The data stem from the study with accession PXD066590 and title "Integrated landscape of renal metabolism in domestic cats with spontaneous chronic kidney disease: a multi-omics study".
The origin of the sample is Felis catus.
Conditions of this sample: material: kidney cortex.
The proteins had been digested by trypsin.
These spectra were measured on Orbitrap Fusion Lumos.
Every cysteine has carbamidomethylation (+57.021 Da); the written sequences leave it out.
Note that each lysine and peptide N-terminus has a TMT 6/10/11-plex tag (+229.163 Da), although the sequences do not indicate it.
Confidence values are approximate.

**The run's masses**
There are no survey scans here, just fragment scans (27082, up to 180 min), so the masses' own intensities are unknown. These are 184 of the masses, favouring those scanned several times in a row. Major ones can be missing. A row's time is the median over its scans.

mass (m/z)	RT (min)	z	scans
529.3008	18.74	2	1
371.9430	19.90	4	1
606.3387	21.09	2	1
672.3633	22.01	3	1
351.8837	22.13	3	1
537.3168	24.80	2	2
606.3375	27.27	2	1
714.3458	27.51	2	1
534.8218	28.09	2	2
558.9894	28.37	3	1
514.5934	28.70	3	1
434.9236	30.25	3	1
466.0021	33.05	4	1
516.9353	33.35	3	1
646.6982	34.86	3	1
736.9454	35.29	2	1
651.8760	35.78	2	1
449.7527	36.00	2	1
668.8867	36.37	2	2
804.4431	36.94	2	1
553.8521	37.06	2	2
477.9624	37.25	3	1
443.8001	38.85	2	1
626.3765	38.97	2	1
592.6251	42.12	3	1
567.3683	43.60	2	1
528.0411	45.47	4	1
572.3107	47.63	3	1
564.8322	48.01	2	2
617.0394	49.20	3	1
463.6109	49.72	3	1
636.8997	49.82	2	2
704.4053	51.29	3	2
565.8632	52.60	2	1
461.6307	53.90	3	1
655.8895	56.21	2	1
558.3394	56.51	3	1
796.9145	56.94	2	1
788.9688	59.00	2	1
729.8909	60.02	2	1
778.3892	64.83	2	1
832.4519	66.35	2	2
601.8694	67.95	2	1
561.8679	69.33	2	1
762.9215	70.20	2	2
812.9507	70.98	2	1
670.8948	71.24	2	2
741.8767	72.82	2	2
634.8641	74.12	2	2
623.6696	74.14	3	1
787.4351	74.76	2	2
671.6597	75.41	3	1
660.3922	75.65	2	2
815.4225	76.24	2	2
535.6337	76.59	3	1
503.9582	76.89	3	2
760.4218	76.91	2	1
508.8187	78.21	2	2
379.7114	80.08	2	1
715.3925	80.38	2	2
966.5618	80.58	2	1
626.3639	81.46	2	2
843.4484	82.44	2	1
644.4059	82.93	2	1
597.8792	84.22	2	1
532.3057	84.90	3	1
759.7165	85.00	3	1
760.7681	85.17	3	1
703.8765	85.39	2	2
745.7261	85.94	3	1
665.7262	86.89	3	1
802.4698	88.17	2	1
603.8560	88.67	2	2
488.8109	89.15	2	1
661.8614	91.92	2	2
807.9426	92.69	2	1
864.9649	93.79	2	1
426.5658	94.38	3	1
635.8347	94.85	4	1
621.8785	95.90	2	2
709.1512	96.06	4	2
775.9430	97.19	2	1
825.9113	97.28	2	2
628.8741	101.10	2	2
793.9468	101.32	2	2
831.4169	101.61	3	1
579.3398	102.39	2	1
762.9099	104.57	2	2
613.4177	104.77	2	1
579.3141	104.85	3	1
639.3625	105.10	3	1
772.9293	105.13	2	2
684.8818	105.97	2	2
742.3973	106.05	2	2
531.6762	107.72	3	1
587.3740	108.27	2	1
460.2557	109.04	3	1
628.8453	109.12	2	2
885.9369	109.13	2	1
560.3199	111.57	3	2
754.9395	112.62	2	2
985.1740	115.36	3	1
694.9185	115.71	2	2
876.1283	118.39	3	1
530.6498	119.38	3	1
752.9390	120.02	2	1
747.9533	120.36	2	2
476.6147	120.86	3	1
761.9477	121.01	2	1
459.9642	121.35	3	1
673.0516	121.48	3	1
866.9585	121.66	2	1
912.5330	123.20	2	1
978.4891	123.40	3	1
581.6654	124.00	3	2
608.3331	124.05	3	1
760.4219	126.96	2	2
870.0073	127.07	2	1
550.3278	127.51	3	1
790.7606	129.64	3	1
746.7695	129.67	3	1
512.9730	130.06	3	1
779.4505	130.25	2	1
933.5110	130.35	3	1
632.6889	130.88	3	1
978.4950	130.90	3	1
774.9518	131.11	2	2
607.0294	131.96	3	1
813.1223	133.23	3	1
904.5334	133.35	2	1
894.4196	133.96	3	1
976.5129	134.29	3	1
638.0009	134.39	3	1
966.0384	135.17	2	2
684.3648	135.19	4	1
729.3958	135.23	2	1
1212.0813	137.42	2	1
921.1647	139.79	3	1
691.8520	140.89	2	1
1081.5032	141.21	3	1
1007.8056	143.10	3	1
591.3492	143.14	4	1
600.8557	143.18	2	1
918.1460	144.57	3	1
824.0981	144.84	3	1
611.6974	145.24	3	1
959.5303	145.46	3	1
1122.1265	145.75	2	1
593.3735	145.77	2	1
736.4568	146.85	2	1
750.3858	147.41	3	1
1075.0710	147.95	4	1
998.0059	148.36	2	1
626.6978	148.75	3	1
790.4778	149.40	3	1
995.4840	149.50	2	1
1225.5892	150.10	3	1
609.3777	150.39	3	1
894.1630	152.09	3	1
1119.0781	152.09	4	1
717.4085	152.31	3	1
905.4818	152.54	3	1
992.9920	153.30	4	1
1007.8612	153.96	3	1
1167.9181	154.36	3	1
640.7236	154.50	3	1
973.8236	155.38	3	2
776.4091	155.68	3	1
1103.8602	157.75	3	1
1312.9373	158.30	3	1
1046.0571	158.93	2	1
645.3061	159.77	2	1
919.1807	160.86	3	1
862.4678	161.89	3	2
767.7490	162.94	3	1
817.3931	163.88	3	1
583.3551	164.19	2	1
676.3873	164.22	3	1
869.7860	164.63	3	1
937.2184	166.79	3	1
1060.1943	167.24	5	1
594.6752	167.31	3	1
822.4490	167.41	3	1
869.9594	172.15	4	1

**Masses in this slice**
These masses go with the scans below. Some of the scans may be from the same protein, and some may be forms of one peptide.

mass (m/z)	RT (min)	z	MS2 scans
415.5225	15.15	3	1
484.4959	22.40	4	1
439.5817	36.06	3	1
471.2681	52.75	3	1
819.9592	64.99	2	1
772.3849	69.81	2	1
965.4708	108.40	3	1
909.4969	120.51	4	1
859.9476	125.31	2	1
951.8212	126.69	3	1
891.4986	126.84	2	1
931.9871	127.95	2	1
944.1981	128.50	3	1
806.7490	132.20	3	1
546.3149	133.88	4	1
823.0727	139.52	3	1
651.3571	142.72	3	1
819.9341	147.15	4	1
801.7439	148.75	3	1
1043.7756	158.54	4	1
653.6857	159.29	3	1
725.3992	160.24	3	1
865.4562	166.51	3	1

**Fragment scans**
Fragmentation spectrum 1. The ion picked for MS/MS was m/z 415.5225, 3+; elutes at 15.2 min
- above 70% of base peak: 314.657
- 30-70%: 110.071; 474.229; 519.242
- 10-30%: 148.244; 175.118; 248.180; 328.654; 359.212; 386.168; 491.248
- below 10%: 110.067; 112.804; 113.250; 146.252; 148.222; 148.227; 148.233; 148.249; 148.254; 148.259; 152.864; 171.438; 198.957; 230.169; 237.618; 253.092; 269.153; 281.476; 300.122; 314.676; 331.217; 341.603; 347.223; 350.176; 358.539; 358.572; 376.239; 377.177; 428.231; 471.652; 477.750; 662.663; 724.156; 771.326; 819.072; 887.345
What each peak is:
175.118  y1
377.177  y3
474.229  y4
237.618  y4++
359.212  b1
519.242  b2
328.654  b3++
771.326  b4
386.168  b4++
331.217  a1
491.248  a2
253.092  internal-HD
110.071  H immonium
230.169  tag ion
Candidate: ECHDPSDR [0.99]
Protein: Propionyl-CoA carboxylase beta chain, mitochondrial (PCCB, A0ABI7ZI80)

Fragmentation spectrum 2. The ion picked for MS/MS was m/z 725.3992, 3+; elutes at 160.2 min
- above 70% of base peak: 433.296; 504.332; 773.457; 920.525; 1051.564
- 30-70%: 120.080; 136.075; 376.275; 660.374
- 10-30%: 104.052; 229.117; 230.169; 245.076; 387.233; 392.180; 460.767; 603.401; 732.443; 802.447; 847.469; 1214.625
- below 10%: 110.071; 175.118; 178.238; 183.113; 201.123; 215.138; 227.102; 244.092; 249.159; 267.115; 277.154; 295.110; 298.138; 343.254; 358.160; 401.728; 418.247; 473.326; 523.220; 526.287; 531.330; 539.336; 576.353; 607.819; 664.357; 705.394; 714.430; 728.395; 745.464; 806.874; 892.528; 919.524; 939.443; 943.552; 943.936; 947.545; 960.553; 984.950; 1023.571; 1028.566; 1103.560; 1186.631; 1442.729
What each peak is:
376.275  y1
433.296  y2
504.332  y3
603.401  y4
732.443  y5
847.469  y6
960.553  y7
418.247  b2
531.330  b3
660.374  b4
773.457  b5
920.525  b6
1051.564  b7
1214.625  b8
1442.729  b10
714.430  y5-H2O
745.464  a5
892.528  a6
1023.571  a7
1186.631  a8
183.113  internal-SL-H2O
201.123  internal-SL
229.117  internal-LN[Deamidated]
245.076  internal-N[Deamidated]E
249.159  internal-YL-CO
267.115  internal-MY-CO
277.154  internal-YL
295.110  internal-MY
358.160  internal-LN[Deamidated]E
392.180  internal-YLN[Deamidated]
523.220  internal-MYLN[Deamidated]
104.052  M immonium
120.080  F immonium
136.075  Y immonium
230.169  tag ion
Candidate: TSLELFMYLN[Deamidated]EVAGK [0.99]
Protein: argininosuccinate synthase (ASS1, A0ABI7Y4R5)

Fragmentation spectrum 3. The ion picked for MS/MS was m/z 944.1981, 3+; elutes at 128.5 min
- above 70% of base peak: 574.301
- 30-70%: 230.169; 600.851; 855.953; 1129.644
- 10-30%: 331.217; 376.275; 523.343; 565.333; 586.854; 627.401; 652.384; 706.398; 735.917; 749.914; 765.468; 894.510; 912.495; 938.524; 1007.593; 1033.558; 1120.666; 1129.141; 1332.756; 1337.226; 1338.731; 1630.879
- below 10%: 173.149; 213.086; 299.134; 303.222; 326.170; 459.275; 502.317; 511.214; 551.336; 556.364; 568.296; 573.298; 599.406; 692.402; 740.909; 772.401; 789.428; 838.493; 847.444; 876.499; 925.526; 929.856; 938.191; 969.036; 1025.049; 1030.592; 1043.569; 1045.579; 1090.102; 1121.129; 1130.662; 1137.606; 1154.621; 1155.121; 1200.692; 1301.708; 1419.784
What each peak is:
376.275  y1
523.343  y2
652.384  y3
765.468  y4
894.510  y5
1007.593  y6
1332.756  y9
1419.784  y10
1630.879  y12
1129.141  y16++
331.217  b1
459.275  b2
574.301  b3
772.401  b5
565.333  b6++
1200.692  b7
600.851  b7++
706.398  b9++
749.914  b10++
855.953  b12++
912.495  b13++
969.036  b14++
1033.558  b15++
1090.102  b16++
1154.621  b17++
876.499  y5-H2O
740.909  b10-H2O++
789.428  b11-H2O++
847.444  b12-NH3++
1025.049  b15-NH3++
303.222  a1
938.191  prec-H2O+++
938.524  prec-NH3+++
213.086  internal-DP
299.134  internal-PNS
326.170  internal-PDI
511.214  internal-PNSPD
556.364  internal-PTK
568.296  internal-PDILE
627.401  internal-PTKA
838.493  internal-PTKAPN
230.169  tag ion
1129.644  y16++ isotope
1155.121  b17++ isotope
Candidate: TQDPTKAPNSPDILEIEFK [0.99]
Protein: argininosuccinate synthase (ASS1, A0ABI7Y4R5)

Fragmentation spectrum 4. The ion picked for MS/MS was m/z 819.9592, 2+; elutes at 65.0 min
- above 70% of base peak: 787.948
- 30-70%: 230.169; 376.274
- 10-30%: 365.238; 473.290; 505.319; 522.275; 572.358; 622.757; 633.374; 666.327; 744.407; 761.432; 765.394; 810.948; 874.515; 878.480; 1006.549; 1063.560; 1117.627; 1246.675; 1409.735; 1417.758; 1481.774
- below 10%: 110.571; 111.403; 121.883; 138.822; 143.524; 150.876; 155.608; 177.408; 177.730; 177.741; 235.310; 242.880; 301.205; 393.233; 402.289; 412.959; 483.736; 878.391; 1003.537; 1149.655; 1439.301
What each peak is:
376.274  y1
505.319  y2
633.374  y4
761.432  y5
874.515  y6
1117.627  y9
1246.675  y10
393.233  b1
522.275  b2
666.327  b4
765.394  b5
878.480  b6
1063.560  b8
744.407  y5-NH3
365.238  a1
810.948  prec-H2O++
230.169  tag ion
Candidate: YEGSVLQGAEK [0.99]
Protein: Complement component C6 (C6, A0ABI7YTL9)

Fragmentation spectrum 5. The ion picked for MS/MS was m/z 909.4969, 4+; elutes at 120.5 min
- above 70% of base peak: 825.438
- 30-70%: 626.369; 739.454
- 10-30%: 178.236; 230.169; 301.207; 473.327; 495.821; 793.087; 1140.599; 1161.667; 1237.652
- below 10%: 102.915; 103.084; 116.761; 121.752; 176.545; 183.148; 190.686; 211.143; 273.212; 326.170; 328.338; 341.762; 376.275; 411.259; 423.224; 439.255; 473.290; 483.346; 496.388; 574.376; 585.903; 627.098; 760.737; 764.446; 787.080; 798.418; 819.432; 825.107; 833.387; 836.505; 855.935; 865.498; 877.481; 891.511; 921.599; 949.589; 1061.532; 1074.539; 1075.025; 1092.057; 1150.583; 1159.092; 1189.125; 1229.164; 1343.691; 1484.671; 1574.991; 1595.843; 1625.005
What each peak is:
376.275  y1
495.821  y4++
1595.843  y9
798.418  y9++
855.935  y10++
1140.599  y13++
760.737  y13+++
1189.125  y14++
793.087  y14+++
1237.652  y15++
825.438  y15+++
1343.691  y17++
301.207  b1
626.369  b4
739.454  b5
836.505  b6
949.589  b7
1161.667  b9
273.212  a1
483.346  a3
921.599  a7
183.148  internal-PL-CO
211.143  internal-PL
326.170  internal-PLD
423.224  internal-PIPD
439.255  internal-PLDI
473.290  internal-KD
764.446  internal-PPPKD
230.169  tag ion
Candidate: APLDIPIPDPPPKDDEMETDKQEK [0.99]
Protein: Proteasome activator complex subunit 2 (PSME2, A0ABI7ZZT3)

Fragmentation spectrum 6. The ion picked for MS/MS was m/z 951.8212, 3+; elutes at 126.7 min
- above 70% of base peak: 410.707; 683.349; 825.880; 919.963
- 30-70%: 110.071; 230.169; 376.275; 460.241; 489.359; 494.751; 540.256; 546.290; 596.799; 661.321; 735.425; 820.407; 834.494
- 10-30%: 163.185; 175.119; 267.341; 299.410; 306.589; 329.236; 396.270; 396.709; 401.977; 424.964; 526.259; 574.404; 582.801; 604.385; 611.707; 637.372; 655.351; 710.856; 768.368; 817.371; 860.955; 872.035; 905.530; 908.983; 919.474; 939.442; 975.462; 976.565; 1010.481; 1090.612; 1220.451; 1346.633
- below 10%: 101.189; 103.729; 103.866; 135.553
What each peak is:
376.275  y1
489.359  y2
604.385  y3
735.425  y4
834.494  y5
905.530  y6
976.565  y7
1090.612  y8
546.290  b4
683.349  b5
820.407  b6
410.707  b6++
919.474  b7
460.241  b7++
540.256  b8++
596.799  b9++
661.321  b10++
710.856  b11++
768.368  b12++
825.880  b13++
939.442  b15++
1010.481  b17++
655.351  a5
110.071  H immonium
230.169  tag ion
Candidate: AGGMHHVCIEVDDINAAVMDLK [0.99]
Protein: VOC domain-containing protein (MCEE, A0ABI7X4Y2)

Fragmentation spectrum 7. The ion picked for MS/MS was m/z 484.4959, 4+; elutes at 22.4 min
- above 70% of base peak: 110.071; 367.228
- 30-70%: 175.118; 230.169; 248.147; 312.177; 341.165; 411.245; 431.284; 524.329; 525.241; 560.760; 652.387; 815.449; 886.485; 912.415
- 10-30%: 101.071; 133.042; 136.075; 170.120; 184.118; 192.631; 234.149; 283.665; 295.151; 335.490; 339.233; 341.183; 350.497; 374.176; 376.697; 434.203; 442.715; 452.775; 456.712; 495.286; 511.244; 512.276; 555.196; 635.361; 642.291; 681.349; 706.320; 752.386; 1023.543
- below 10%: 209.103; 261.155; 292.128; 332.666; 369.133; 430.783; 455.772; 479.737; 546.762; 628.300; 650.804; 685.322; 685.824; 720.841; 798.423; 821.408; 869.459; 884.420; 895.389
What each peak is:
175.118  y1
312.177  y2
411.245  y3
524.329  y4
652.387  y5
815.449  y6
886.485  y7
1023.543  y8
512.276  y8++
685.322  y11++
720.841  y12++
367.228  b1
184.118  b1++
495.286  b2
248.147  b2++
283.665  b3++
681.349  b4
341.183  b4++
752.386  b5
376.697  b5++
912.415  b6
456.712  b6++
525.241  b7++
350.497  b7+++
560.760  b8++
374.176  b8+++
642.291  b9++
706.320  b10++
295.151  y2-NH3
635.361  y5-NH3
798.423  y6-NH3
869.459  y7-NH3
332.666  b4-NH3++
895.389  b6-NH3
339.233  a1
884.420  a6
209.103  internal-HA
292.128  internal-YQ
369.133  internal-ACH
101.071  Q immonium
110.071  H immonium
133.042  C(cam) immonium
136.075  Y immonium
230.169  tag ion
685.824  y11++ isotope
Candidate: HQADACHAYQIVHR [0.99]
Protein: Legumain (LGMN, A0ABI7XKC3)

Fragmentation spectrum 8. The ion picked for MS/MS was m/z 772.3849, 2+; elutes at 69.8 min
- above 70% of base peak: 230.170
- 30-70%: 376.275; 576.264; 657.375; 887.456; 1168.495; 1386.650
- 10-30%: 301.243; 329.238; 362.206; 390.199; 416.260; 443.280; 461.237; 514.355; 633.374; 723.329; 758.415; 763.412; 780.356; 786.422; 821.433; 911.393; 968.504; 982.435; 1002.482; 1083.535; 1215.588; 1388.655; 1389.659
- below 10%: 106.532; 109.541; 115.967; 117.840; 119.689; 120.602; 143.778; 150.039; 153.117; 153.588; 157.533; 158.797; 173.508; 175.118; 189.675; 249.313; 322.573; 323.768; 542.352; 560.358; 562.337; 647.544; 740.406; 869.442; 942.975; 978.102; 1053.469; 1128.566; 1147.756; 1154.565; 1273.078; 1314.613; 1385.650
What each peak is:
376.275  y1
562.337  y3
633.374  y4
821.433  y6
968.504  y7
1083.535  y8
1154.565  y9
390.199  b1
461.237  b2
576.264  b3
723.329  b4
780.356  b5
911.393  b6
982.435  b7
1053.469  b8
1168.495  b9
362.206  a1
230.170  tag ion
Candidate: CADFGMAADK [0.99]
Protein: Propionyl-CoA carboxylase beta chain, mitochondrial (PCCB, A0ABI7ZI80)
Another precursor seems to contribute: VNVDEVGGEALGR (2+), giving y1 175.118, y4 416.260, b2 443.280, b3 542.352, b4 657.375, y8 758.415, b5 786.422, y9 887.456, y10 1002.482, b9 1128.566, y12 1215.588

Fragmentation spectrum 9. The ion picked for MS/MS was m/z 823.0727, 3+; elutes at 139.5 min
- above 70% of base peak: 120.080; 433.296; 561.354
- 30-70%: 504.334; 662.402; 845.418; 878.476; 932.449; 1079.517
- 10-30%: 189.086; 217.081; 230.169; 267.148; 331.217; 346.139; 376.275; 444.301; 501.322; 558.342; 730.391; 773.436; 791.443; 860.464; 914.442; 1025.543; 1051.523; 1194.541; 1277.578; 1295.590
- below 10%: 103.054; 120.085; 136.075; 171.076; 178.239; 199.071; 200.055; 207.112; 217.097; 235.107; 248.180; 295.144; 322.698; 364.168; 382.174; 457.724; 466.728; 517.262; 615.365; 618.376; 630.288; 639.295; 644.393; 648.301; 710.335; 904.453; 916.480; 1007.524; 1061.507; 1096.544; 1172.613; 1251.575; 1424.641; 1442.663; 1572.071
What each peak is: none
Candidate: no peptide assigned

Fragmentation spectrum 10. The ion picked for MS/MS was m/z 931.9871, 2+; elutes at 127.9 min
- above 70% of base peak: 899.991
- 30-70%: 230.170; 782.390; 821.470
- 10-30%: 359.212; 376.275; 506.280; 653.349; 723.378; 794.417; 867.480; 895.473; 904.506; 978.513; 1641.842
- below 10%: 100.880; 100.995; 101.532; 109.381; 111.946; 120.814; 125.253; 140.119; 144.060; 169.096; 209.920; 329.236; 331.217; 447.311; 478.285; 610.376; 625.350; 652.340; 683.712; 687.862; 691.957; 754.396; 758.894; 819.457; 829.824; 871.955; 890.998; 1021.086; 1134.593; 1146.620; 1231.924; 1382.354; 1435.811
What each peak is:
376.275  y1
447.311  y2
610.376  y3
821.470  y5
359.212  b1
506.280  b2
653.349  b3
782.390  b4
895.473  b5
904.506  y6-CH4SO
978.513  b6-CH4SO
331.217  a1
478.285  a2
625.350  a3
754.396  a4
867.480  a5
899.991  prec-CH4SO++
230.170  tag ion
Candidate: EFFEIM[Oxidation]PNYAK [0.99]
Protein: Propionyl-CoA carboxylase beta chain, mitochondrial (PCCB, A0ABI7ZI80)

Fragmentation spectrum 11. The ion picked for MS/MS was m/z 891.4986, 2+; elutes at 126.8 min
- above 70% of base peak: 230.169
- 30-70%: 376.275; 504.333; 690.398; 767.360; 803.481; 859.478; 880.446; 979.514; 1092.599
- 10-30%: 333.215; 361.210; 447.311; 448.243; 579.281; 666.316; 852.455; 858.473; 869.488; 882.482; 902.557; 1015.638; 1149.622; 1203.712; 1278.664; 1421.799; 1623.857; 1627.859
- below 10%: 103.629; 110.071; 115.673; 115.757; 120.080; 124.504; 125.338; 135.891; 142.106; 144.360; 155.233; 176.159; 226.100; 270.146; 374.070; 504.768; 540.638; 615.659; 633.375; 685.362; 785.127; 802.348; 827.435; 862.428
What each peak is:
376.275  y1
447.311  y2
504.333  y3
633.375  y4
690.398  y5
803.481  y6
902.557  y7
1015.638  y8
1203.712  y10
1421.799  y12
361.210  b1
448.243  b2
579.281  b3
666.316  b4
767.360  b5
880.446  b6
979.514  b7
1092.599  b8
1149.622  b9
1278.664  b10
862.428  b6-H2O
333.215  a1
852.455  a6
230.169  tag ion
Candidate: MSMSTLVLGEGAK [0.99]
Protein: Protein AMBP (AMBP, E1CJT2)

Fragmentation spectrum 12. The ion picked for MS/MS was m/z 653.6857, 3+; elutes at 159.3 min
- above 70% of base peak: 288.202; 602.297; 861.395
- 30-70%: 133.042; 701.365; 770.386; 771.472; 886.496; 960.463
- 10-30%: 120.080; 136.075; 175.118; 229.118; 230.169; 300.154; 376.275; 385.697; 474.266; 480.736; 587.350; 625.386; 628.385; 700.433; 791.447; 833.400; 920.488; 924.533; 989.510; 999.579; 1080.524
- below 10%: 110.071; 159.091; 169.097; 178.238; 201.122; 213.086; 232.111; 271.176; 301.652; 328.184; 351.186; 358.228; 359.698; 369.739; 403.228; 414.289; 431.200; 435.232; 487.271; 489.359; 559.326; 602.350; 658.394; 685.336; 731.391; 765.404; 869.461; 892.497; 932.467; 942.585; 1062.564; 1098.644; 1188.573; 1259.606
What each peak is:
175.118  y1
288.202  y2
403.228  y3
474.266  y4
587.350  y5
700.433  y6
771.472  y7
886.496  y8
999.579  y9
1098.644  y10
358.228  b1
487.271  b2
602.297  b3
701.365  b4
861.395  b5
960.463  b6
1188.573  b8
1259.606  b9
271.176  y2-NH3
833.400  a5
932.467  a6
201.122  internal-ID-CO
229.118  internal-ID
300.154  internal-IDA
328.184  internal-VID
133.042  C(cam) immonium
230.169  tag ion
Candidate: QEDVCVIDALLADIR [0.99]
Protein: WH2 domain-containing protein (A0ABI7XFK7)

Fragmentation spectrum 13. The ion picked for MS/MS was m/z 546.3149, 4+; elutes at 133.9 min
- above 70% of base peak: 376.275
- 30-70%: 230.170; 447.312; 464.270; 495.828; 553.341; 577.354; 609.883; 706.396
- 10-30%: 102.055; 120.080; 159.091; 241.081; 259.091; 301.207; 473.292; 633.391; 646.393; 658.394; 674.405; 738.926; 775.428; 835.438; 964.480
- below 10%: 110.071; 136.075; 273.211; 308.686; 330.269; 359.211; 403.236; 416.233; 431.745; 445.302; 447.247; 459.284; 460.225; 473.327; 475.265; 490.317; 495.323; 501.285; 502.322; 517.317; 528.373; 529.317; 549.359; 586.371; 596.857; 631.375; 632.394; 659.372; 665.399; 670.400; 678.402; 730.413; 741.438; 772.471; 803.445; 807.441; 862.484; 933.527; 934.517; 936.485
What each peak is:
376.275  y1
447.312  y2
633.391  y3
495.828  y4++
553.341  y5++
609.883  y6++
674.405  y7++
738.926  y8++
803.445  y9++
301.207  b1
464.270  b2
577.354  b3
706.396  b4
835.438  b5
964.480  b6
775.428  b9++
308.686  y3-NH3++
665.399  y7-H2O++
730.413  y8-NH3++
273.211  a1
549.359  a3
678.402  a4
807.441  a5
936.485  a6
241.081  internal-EE-H2O
259.091  internal-EE
473.292  internal-DK
586.371  internal-LDK
659.372  internal-DKW
102.055  E immonium
136.075  Y immonium
159.091  W immonium
230.170  tag ion
Candidate: AYLEEELDKWAK [0.99]
Protein: Kynureninase (KYNU, A0ABI7Z8M7)

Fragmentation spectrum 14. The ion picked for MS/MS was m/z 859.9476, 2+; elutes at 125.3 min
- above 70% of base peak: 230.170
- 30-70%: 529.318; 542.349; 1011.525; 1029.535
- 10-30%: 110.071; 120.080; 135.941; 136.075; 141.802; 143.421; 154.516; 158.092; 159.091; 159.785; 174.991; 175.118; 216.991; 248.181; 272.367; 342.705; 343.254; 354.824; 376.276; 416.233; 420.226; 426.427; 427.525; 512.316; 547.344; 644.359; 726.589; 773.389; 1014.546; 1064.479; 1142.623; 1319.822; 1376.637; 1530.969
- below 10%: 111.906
What each peak is:
175.118  y1
1376.637  y11
343.254  b1
644.359  b3
1014.546  b6
158.092  y1-NH3
159.091  W immonium
230.170  tag ion
Candidate: LWDELQATTQER [0.90]
Protein: Spectrin beta chain (SPTB, A0ABI8ABE0)

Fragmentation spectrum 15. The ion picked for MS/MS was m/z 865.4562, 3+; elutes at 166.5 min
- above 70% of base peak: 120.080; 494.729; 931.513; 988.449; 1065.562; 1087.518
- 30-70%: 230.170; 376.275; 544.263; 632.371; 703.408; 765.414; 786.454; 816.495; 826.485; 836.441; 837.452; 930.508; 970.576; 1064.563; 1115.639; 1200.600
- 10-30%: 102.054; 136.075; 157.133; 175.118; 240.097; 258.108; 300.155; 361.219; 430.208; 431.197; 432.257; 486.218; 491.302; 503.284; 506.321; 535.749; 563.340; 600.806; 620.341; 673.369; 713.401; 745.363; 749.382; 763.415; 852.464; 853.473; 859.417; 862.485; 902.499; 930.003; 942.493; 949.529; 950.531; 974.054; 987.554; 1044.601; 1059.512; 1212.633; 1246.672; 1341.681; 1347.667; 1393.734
What each peak is:
175.118  y1
361.219  y3
432.257  y4
632.371  y6
703.408  y7
816.495  y8
931.513  y9
1044.601  y10
1115.639  y11
1246.672  y12
1393.734  y13
745.363  b5
859.417  b6
988.449  b7
1087.518  b8
1200.600  b9
1347.667  b10
300.155  internal-ALD
431.197  internal-MALD
102.054  E immonium
120.080  F immonium
230.170  tag ion
Candidate: QESGNNEVIFMALDLASLASVR as its M+1 isotope [0.99]
Protein: Dehydrogenase/reductase 13 (DHRS13, A0ABI8AM45)

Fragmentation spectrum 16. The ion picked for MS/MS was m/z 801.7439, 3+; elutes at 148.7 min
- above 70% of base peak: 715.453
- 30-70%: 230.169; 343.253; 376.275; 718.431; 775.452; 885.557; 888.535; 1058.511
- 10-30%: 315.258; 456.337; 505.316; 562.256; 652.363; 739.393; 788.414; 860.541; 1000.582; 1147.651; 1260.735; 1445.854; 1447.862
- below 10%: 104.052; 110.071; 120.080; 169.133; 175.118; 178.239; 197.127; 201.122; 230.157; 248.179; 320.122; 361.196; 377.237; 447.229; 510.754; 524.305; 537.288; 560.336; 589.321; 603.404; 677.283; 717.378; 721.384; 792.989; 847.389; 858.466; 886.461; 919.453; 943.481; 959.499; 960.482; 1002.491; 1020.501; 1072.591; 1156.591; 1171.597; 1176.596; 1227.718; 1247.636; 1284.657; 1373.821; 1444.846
What each peak is:
175.118  y1
447.229  y5
562.256  y6
677.283  y7
847.389  y9
1156.591  y12
1284.657  y14
343.253  b1
589.321  b3
717.378  b4
788.414  b5
919.453  b6
1020.501  b7
1176.596  b9
1247.636  b10
1002.491  b7-H2O
315.258  a1
104.052  M immonium
230.169  tag ion
Candidate: IMDQAMTVGAPVIGLN[Deamidated]DSGGAR [0.99]
Protein: Propionyl-CoA carboxylase beta chain, mitochondrial (PCCB, A0ABI7ZI80)

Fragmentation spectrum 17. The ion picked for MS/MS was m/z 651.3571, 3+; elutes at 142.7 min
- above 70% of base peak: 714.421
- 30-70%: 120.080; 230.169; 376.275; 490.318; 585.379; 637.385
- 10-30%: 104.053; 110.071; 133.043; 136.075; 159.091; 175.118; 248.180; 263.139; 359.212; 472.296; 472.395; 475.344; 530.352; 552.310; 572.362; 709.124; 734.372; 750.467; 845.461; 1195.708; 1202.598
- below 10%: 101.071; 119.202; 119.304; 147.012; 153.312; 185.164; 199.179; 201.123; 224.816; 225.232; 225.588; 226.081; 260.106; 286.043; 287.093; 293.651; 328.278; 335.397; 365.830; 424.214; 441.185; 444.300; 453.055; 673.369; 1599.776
What each peak is:
376.275  y1
490.318  y2
637.385  y3
750.467  y4
359.212  b1
472.296  b2
585.379  b3
714.421  b4
845.461  b5
1202.598  b8
444.300  a2
260.106  internal-MQ
101.071  Q immonium
104.053  M immonium
120.080  F immonium
230.169  tag ion
Candidate: ELIEMQNDLFNK [0.99]
Protein: Mitochondrial ribosomal protein L39 (A0ABI7YL78)

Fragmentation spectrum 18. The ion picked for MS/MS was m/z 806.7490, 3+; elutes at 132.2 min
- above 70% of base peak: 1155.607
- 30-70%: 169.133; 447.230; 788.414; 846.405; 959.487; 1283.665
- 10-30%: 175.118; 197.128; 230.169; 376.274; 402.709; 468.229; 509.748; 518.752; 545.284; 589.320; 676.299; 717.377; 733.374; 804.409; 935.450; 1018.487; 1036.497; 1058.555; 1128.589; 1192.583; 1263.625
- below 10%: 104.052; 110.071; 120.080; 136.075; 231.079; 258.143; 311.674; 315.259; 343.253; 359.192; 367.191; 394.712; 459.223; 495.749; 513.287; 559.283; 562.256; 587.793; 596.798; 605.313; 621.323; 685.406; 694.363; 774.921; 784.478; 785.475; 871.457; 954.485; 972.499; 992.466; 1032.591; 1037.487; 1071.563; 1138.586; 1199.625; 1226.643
Against scan 16, this peptide measures about 15.02 Da heavier. Shared peaks include that scan's b1, b3, b4, b5, y1, y5 and y6.
What each peak is:
175.118  y1
447.230  y5
562.256  y6
676.299  y7
846.405  y9
959.487  y10
1058.555  y11
1155.607  y12
1226.643  y13
1283.665  y14
343.253  b1
589.320  b3
717.377  b4
788.414  b5
935.450  b6
1036.497  b7
1192.583  b9
1263.625  b10
1138.586  y12-NH3
605.313  y13-NH3++
871.457  b6-CH4SO
972.499  b7-CH4SO
1018.487  b7-H2O
1071.563  b8-CH4SO
1128.589  b9-CH4SO
1199.625  b10-CH4SO
315.259  a1
169.133  internal-PV-CO
197.128  internal-PV
258.143  internal-TVG
104.052  M immonium
230.169  tag ion
Candidate: IMDQAM[Oxidation]TVGAPVIGLNDSGGAR [0.60]; or IM[Oxidation]DQAMTVGAPVIGLNDSGGAR [0.40]
Positional isomers that this scan does not fully resolve.
Protein: Propionyl-CoA carboxylase beta chain, mitochondrial (PCCB, A0ABI7ZI80)

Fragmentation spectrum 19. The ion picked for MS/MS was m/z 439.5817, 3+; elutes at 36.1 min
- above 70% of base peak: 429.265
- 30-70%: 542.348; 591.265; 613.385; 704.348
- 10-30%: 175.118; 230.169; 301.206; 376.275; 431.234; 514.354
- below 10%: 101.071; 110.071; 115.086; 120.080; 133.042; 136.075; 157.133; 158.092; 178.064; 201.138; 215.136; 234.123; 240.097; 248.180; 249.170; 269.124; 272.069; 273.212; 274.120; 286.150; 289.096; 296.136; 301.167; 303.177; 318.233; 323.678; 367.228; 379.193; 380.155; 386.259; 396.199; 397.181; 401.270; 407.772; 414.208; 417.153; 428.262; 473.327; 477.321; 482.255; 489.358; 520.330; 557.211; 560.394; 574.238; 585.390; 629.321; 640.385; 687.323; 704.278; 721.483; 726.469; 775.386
What each peak is:
175.118  y1
303.177  y2
431.234  y3
591.265  y4
296.136  y4++
704.348  y5
775.386  y6
301.206  b1
429.265  b2
542.348  b3
613.385  b4
726.469  b5
158.092  y1-NH3
286.150  y2-NH3
414.208  y3-NH3
574.238  y4-NH3
687.323  y5-NH3
273.212  a1
401.270  a2
514.354  a3
585.390  a4
274.120  internal-IC
289.096  internal-CQ
417.153  internal-CQQ
101.071  Q immonium
133.042  C(cam) immonium
230.169  tag ion
Candidate: AQLAICQQR [0.99]
Protein: peptidylprolyl isomerase (FKBP4, A0ABI7Z705)

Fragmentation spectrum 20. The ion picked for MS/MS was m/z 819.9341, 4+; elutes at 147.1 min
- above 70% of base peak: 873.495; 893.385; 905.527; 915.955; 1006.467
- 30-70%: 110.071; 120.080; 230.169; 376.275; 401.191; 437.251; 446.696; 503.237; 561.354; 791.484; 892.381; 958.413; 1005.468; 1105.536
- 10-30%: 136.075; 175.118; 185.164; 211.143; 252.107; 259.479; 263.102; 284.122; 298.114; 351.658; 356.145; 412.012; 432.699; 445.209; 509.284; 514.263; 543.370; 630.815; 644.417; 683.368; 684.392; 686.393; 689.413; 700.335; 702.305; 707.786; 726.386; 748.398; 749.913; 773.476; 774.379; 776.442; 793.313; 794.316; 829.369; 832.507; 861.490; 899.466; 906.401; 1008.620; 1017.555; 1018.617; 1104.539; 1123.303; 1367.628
What each peak is: none
Candidate: not identified

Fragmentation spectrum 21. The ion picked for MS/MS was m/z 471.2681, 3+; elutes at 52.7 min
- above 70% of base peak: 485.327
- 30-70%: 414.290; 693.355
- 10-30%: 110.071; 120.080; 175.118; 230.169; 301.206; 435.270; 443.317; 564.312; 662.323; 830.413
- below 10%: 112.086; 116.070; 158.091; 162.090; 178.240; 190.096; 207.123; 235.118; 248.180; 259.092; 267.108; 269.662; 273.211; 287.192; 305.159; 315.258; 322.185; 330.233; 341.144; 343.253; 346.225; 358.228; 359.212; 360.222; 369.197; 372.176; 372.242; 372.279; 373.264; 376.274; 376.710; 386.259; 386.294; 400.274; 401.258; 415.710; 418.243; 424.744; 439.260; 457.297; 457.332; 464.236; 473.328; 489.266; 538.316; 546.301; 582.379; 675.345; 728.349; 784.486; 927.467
What each peak is:
175.118  y1
322.185  y2
435.270  y3
564.312  y4
693.355  y5
830.413  y6
415.710  y6++
927.467  y7
464.236  y7++
301.206  b1
414.290  b2
485.327  b3
582.379  b4
360.222  b5++
424.744  b6++
489.266  b7++
158.091  y1-NH3
305.159  y2-NH3
418.243  y3-NH3
546.301  y4-H2O
675.345  y5-H2O
273.211  a1
386.294  a2
457.332  a3
207.123  internal-PH-CO
235.118  internal-PH
259.092  internal-EE
267.108  internal-HE
372.176  internal-EEL
110.071  H immonium
112.086  R-NH3 immonium
120.080  F immonium
230.169  tag ion
Candidate: ALAPHEELFR [0.99]
Protein: Evolutionarily conserved signaling intermediate in Toll pathway, mitochondrial (ECSIT, A0ABI7ZU16)

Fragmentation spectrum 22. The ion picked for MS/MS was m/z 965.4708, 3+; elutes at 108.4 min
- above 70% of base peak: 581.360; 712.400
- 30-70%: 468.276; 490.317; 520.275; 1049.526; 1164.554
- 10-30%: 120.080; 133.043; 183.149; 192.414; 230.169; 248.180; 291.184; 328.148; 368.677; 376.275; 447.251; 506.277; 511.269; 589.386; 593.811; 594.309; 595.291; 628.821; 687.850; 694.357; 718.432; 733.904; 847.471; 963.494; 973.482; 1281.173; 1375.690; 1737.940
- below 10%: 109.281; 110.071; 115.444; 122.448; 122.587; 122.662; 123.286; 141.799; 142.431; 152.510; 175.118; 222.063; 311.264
What each peak is: none
Candidate: no reliable match

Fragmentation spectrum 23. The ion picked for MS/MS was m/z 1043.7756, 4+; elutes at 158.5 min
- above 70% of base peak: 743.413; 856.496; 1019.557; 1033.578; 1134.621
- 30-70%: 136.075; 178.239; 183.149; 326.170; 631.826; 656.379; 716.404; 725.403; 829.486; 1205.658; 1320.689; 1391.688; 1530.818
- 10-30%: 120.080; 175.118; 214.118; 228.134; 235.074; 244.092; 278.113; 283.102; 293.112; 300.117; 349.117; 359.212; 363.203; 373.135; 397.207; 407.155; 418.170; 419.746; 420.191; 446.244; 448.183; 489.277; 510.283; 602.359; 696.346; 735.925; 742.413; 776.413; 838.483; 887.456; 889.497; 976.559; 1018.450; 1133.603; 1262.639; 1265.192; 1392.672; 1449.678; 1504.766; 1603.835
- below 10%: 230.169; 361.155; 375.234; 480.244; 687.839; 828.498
What each peak is:
175.118  y1
375.234  y3
489.277  y4
602.359  y5
716.404  y6
829.486  y7
976.559  y8
1033.578  y9
1134.621  y10
1205.658  y11
1320.689  y12
1530.818  y14
359.212  b1
446.244  b2
656.379  b4
743.413  b5
856.496  b6
1019.557  b7
1133.603  b8
1262.639  b9
1391.688  b10
1504.766  b11
1603.835  b12
725.403  b5-H2O
838.483  b6-H2O
828.498  a6
214.118  internal-NV
228.134  internal-VQ
235.074  internal-SM[Oxidation]
244.092  internal-NE
278.113  internal-YN
293.112  internal-YE
326.170  internal-PID
349.117  internal-SM[Oxidation]N
361.155  internal-M[Oxidation]NV
373.135  internal-NEE
397.207  internal-PIDA
407.155  internal-YNE
448.183  internal-VSM[Oxidation]N
120.080  F immonium
136.075  Y immonium
230.169  tag ion
Candidate: ESPLSLYNEELVSM[Oxidation]NVQGNYEPIDATGFININSLR [0.99]
Protein: argininosuccinate synthase (ASS1, A0ABI7Y4R5)

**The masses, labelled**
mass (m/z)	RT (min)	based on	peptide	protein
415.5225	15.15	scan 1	ECHDPSDR	PCCB
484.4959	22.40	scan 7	HQADACHAYQIVHR	LGMN
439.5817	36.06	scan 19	AQLAICQQR	FKBP4
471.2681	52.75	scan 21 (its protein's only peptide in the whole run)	ALAPHEELFR	ECSIT (rests on one peptide)
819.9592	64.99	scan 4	YEGSVLQGAEK	Complement component C6 (A0ABI7YTL9)
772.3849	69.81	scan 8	CADFGMAADK	PCCB
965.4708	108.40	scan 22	unknown	-
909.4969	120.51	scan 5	APLDIPIPDPPPKDDEMETDKQEK	PSME2
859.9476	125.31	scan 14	LWDELQATTQER	SPTB
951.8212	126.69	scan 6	AGGMHHVCIEVDDINAAVMDLK	MCEE
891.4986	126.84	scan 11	MSMSTLVLGEGAK	AMBP
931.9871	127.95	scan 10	EFFEIM[Oxidation]PNYAK	PCCB
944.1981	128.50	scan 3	TQDPTKAPNSPDILEIEFK	ASS1
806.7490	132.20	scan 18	IMDQAM[Oxidation]TVGAPVIGLNDSGGAR (site uncertain)	PCCB
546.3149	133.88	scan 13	AYLEEELDKWAK	KYNU
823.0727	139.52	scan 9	unknown	-
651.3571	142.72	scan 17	ELIEMQNDLFNK	Mitochondrial ribosomal protein L39 (A0ABI7YL78)
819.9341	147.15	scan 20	unknown	-
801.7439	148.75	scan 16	IMDQAMTVGAPVIGLN[Deamidated]DSGGAR	PCCB
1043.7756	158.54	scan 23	ESPLSLYNEELVSM[Oxidation]NVQGNYEPIDATGFININSLR	ASS1
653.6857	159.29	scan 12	QEDVCVIDALLADIR	WH2 domain-containing protein (A0ABI7XFK7)
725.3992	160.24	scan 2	TSLELFMYLN[Deamidated]EVAGK	ASS1
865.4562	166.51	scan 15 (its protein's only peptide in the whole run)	QESGNNEVIFMALDLASLASVR as its M+1 isotope	DHRS13 (rests on one peptide)

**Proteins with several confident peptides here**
- Scans 1, 8, 10, 16 and 18: 4 peptides of Propionyl-CoA carboxylase beta chain, mitochondrial (PCCB, A0ABI7ZI80). These scans cover residues 90-99, 144-165, 290-297 and 328-338 of its 539 residues.
- Scans 2, 3 and 23: 3 peptides of argininosuccinate synthase (ASS1, A0ABI7Y4R5). These scans cover residues 261-279, 297-311 and 415-449 of its 463 residues.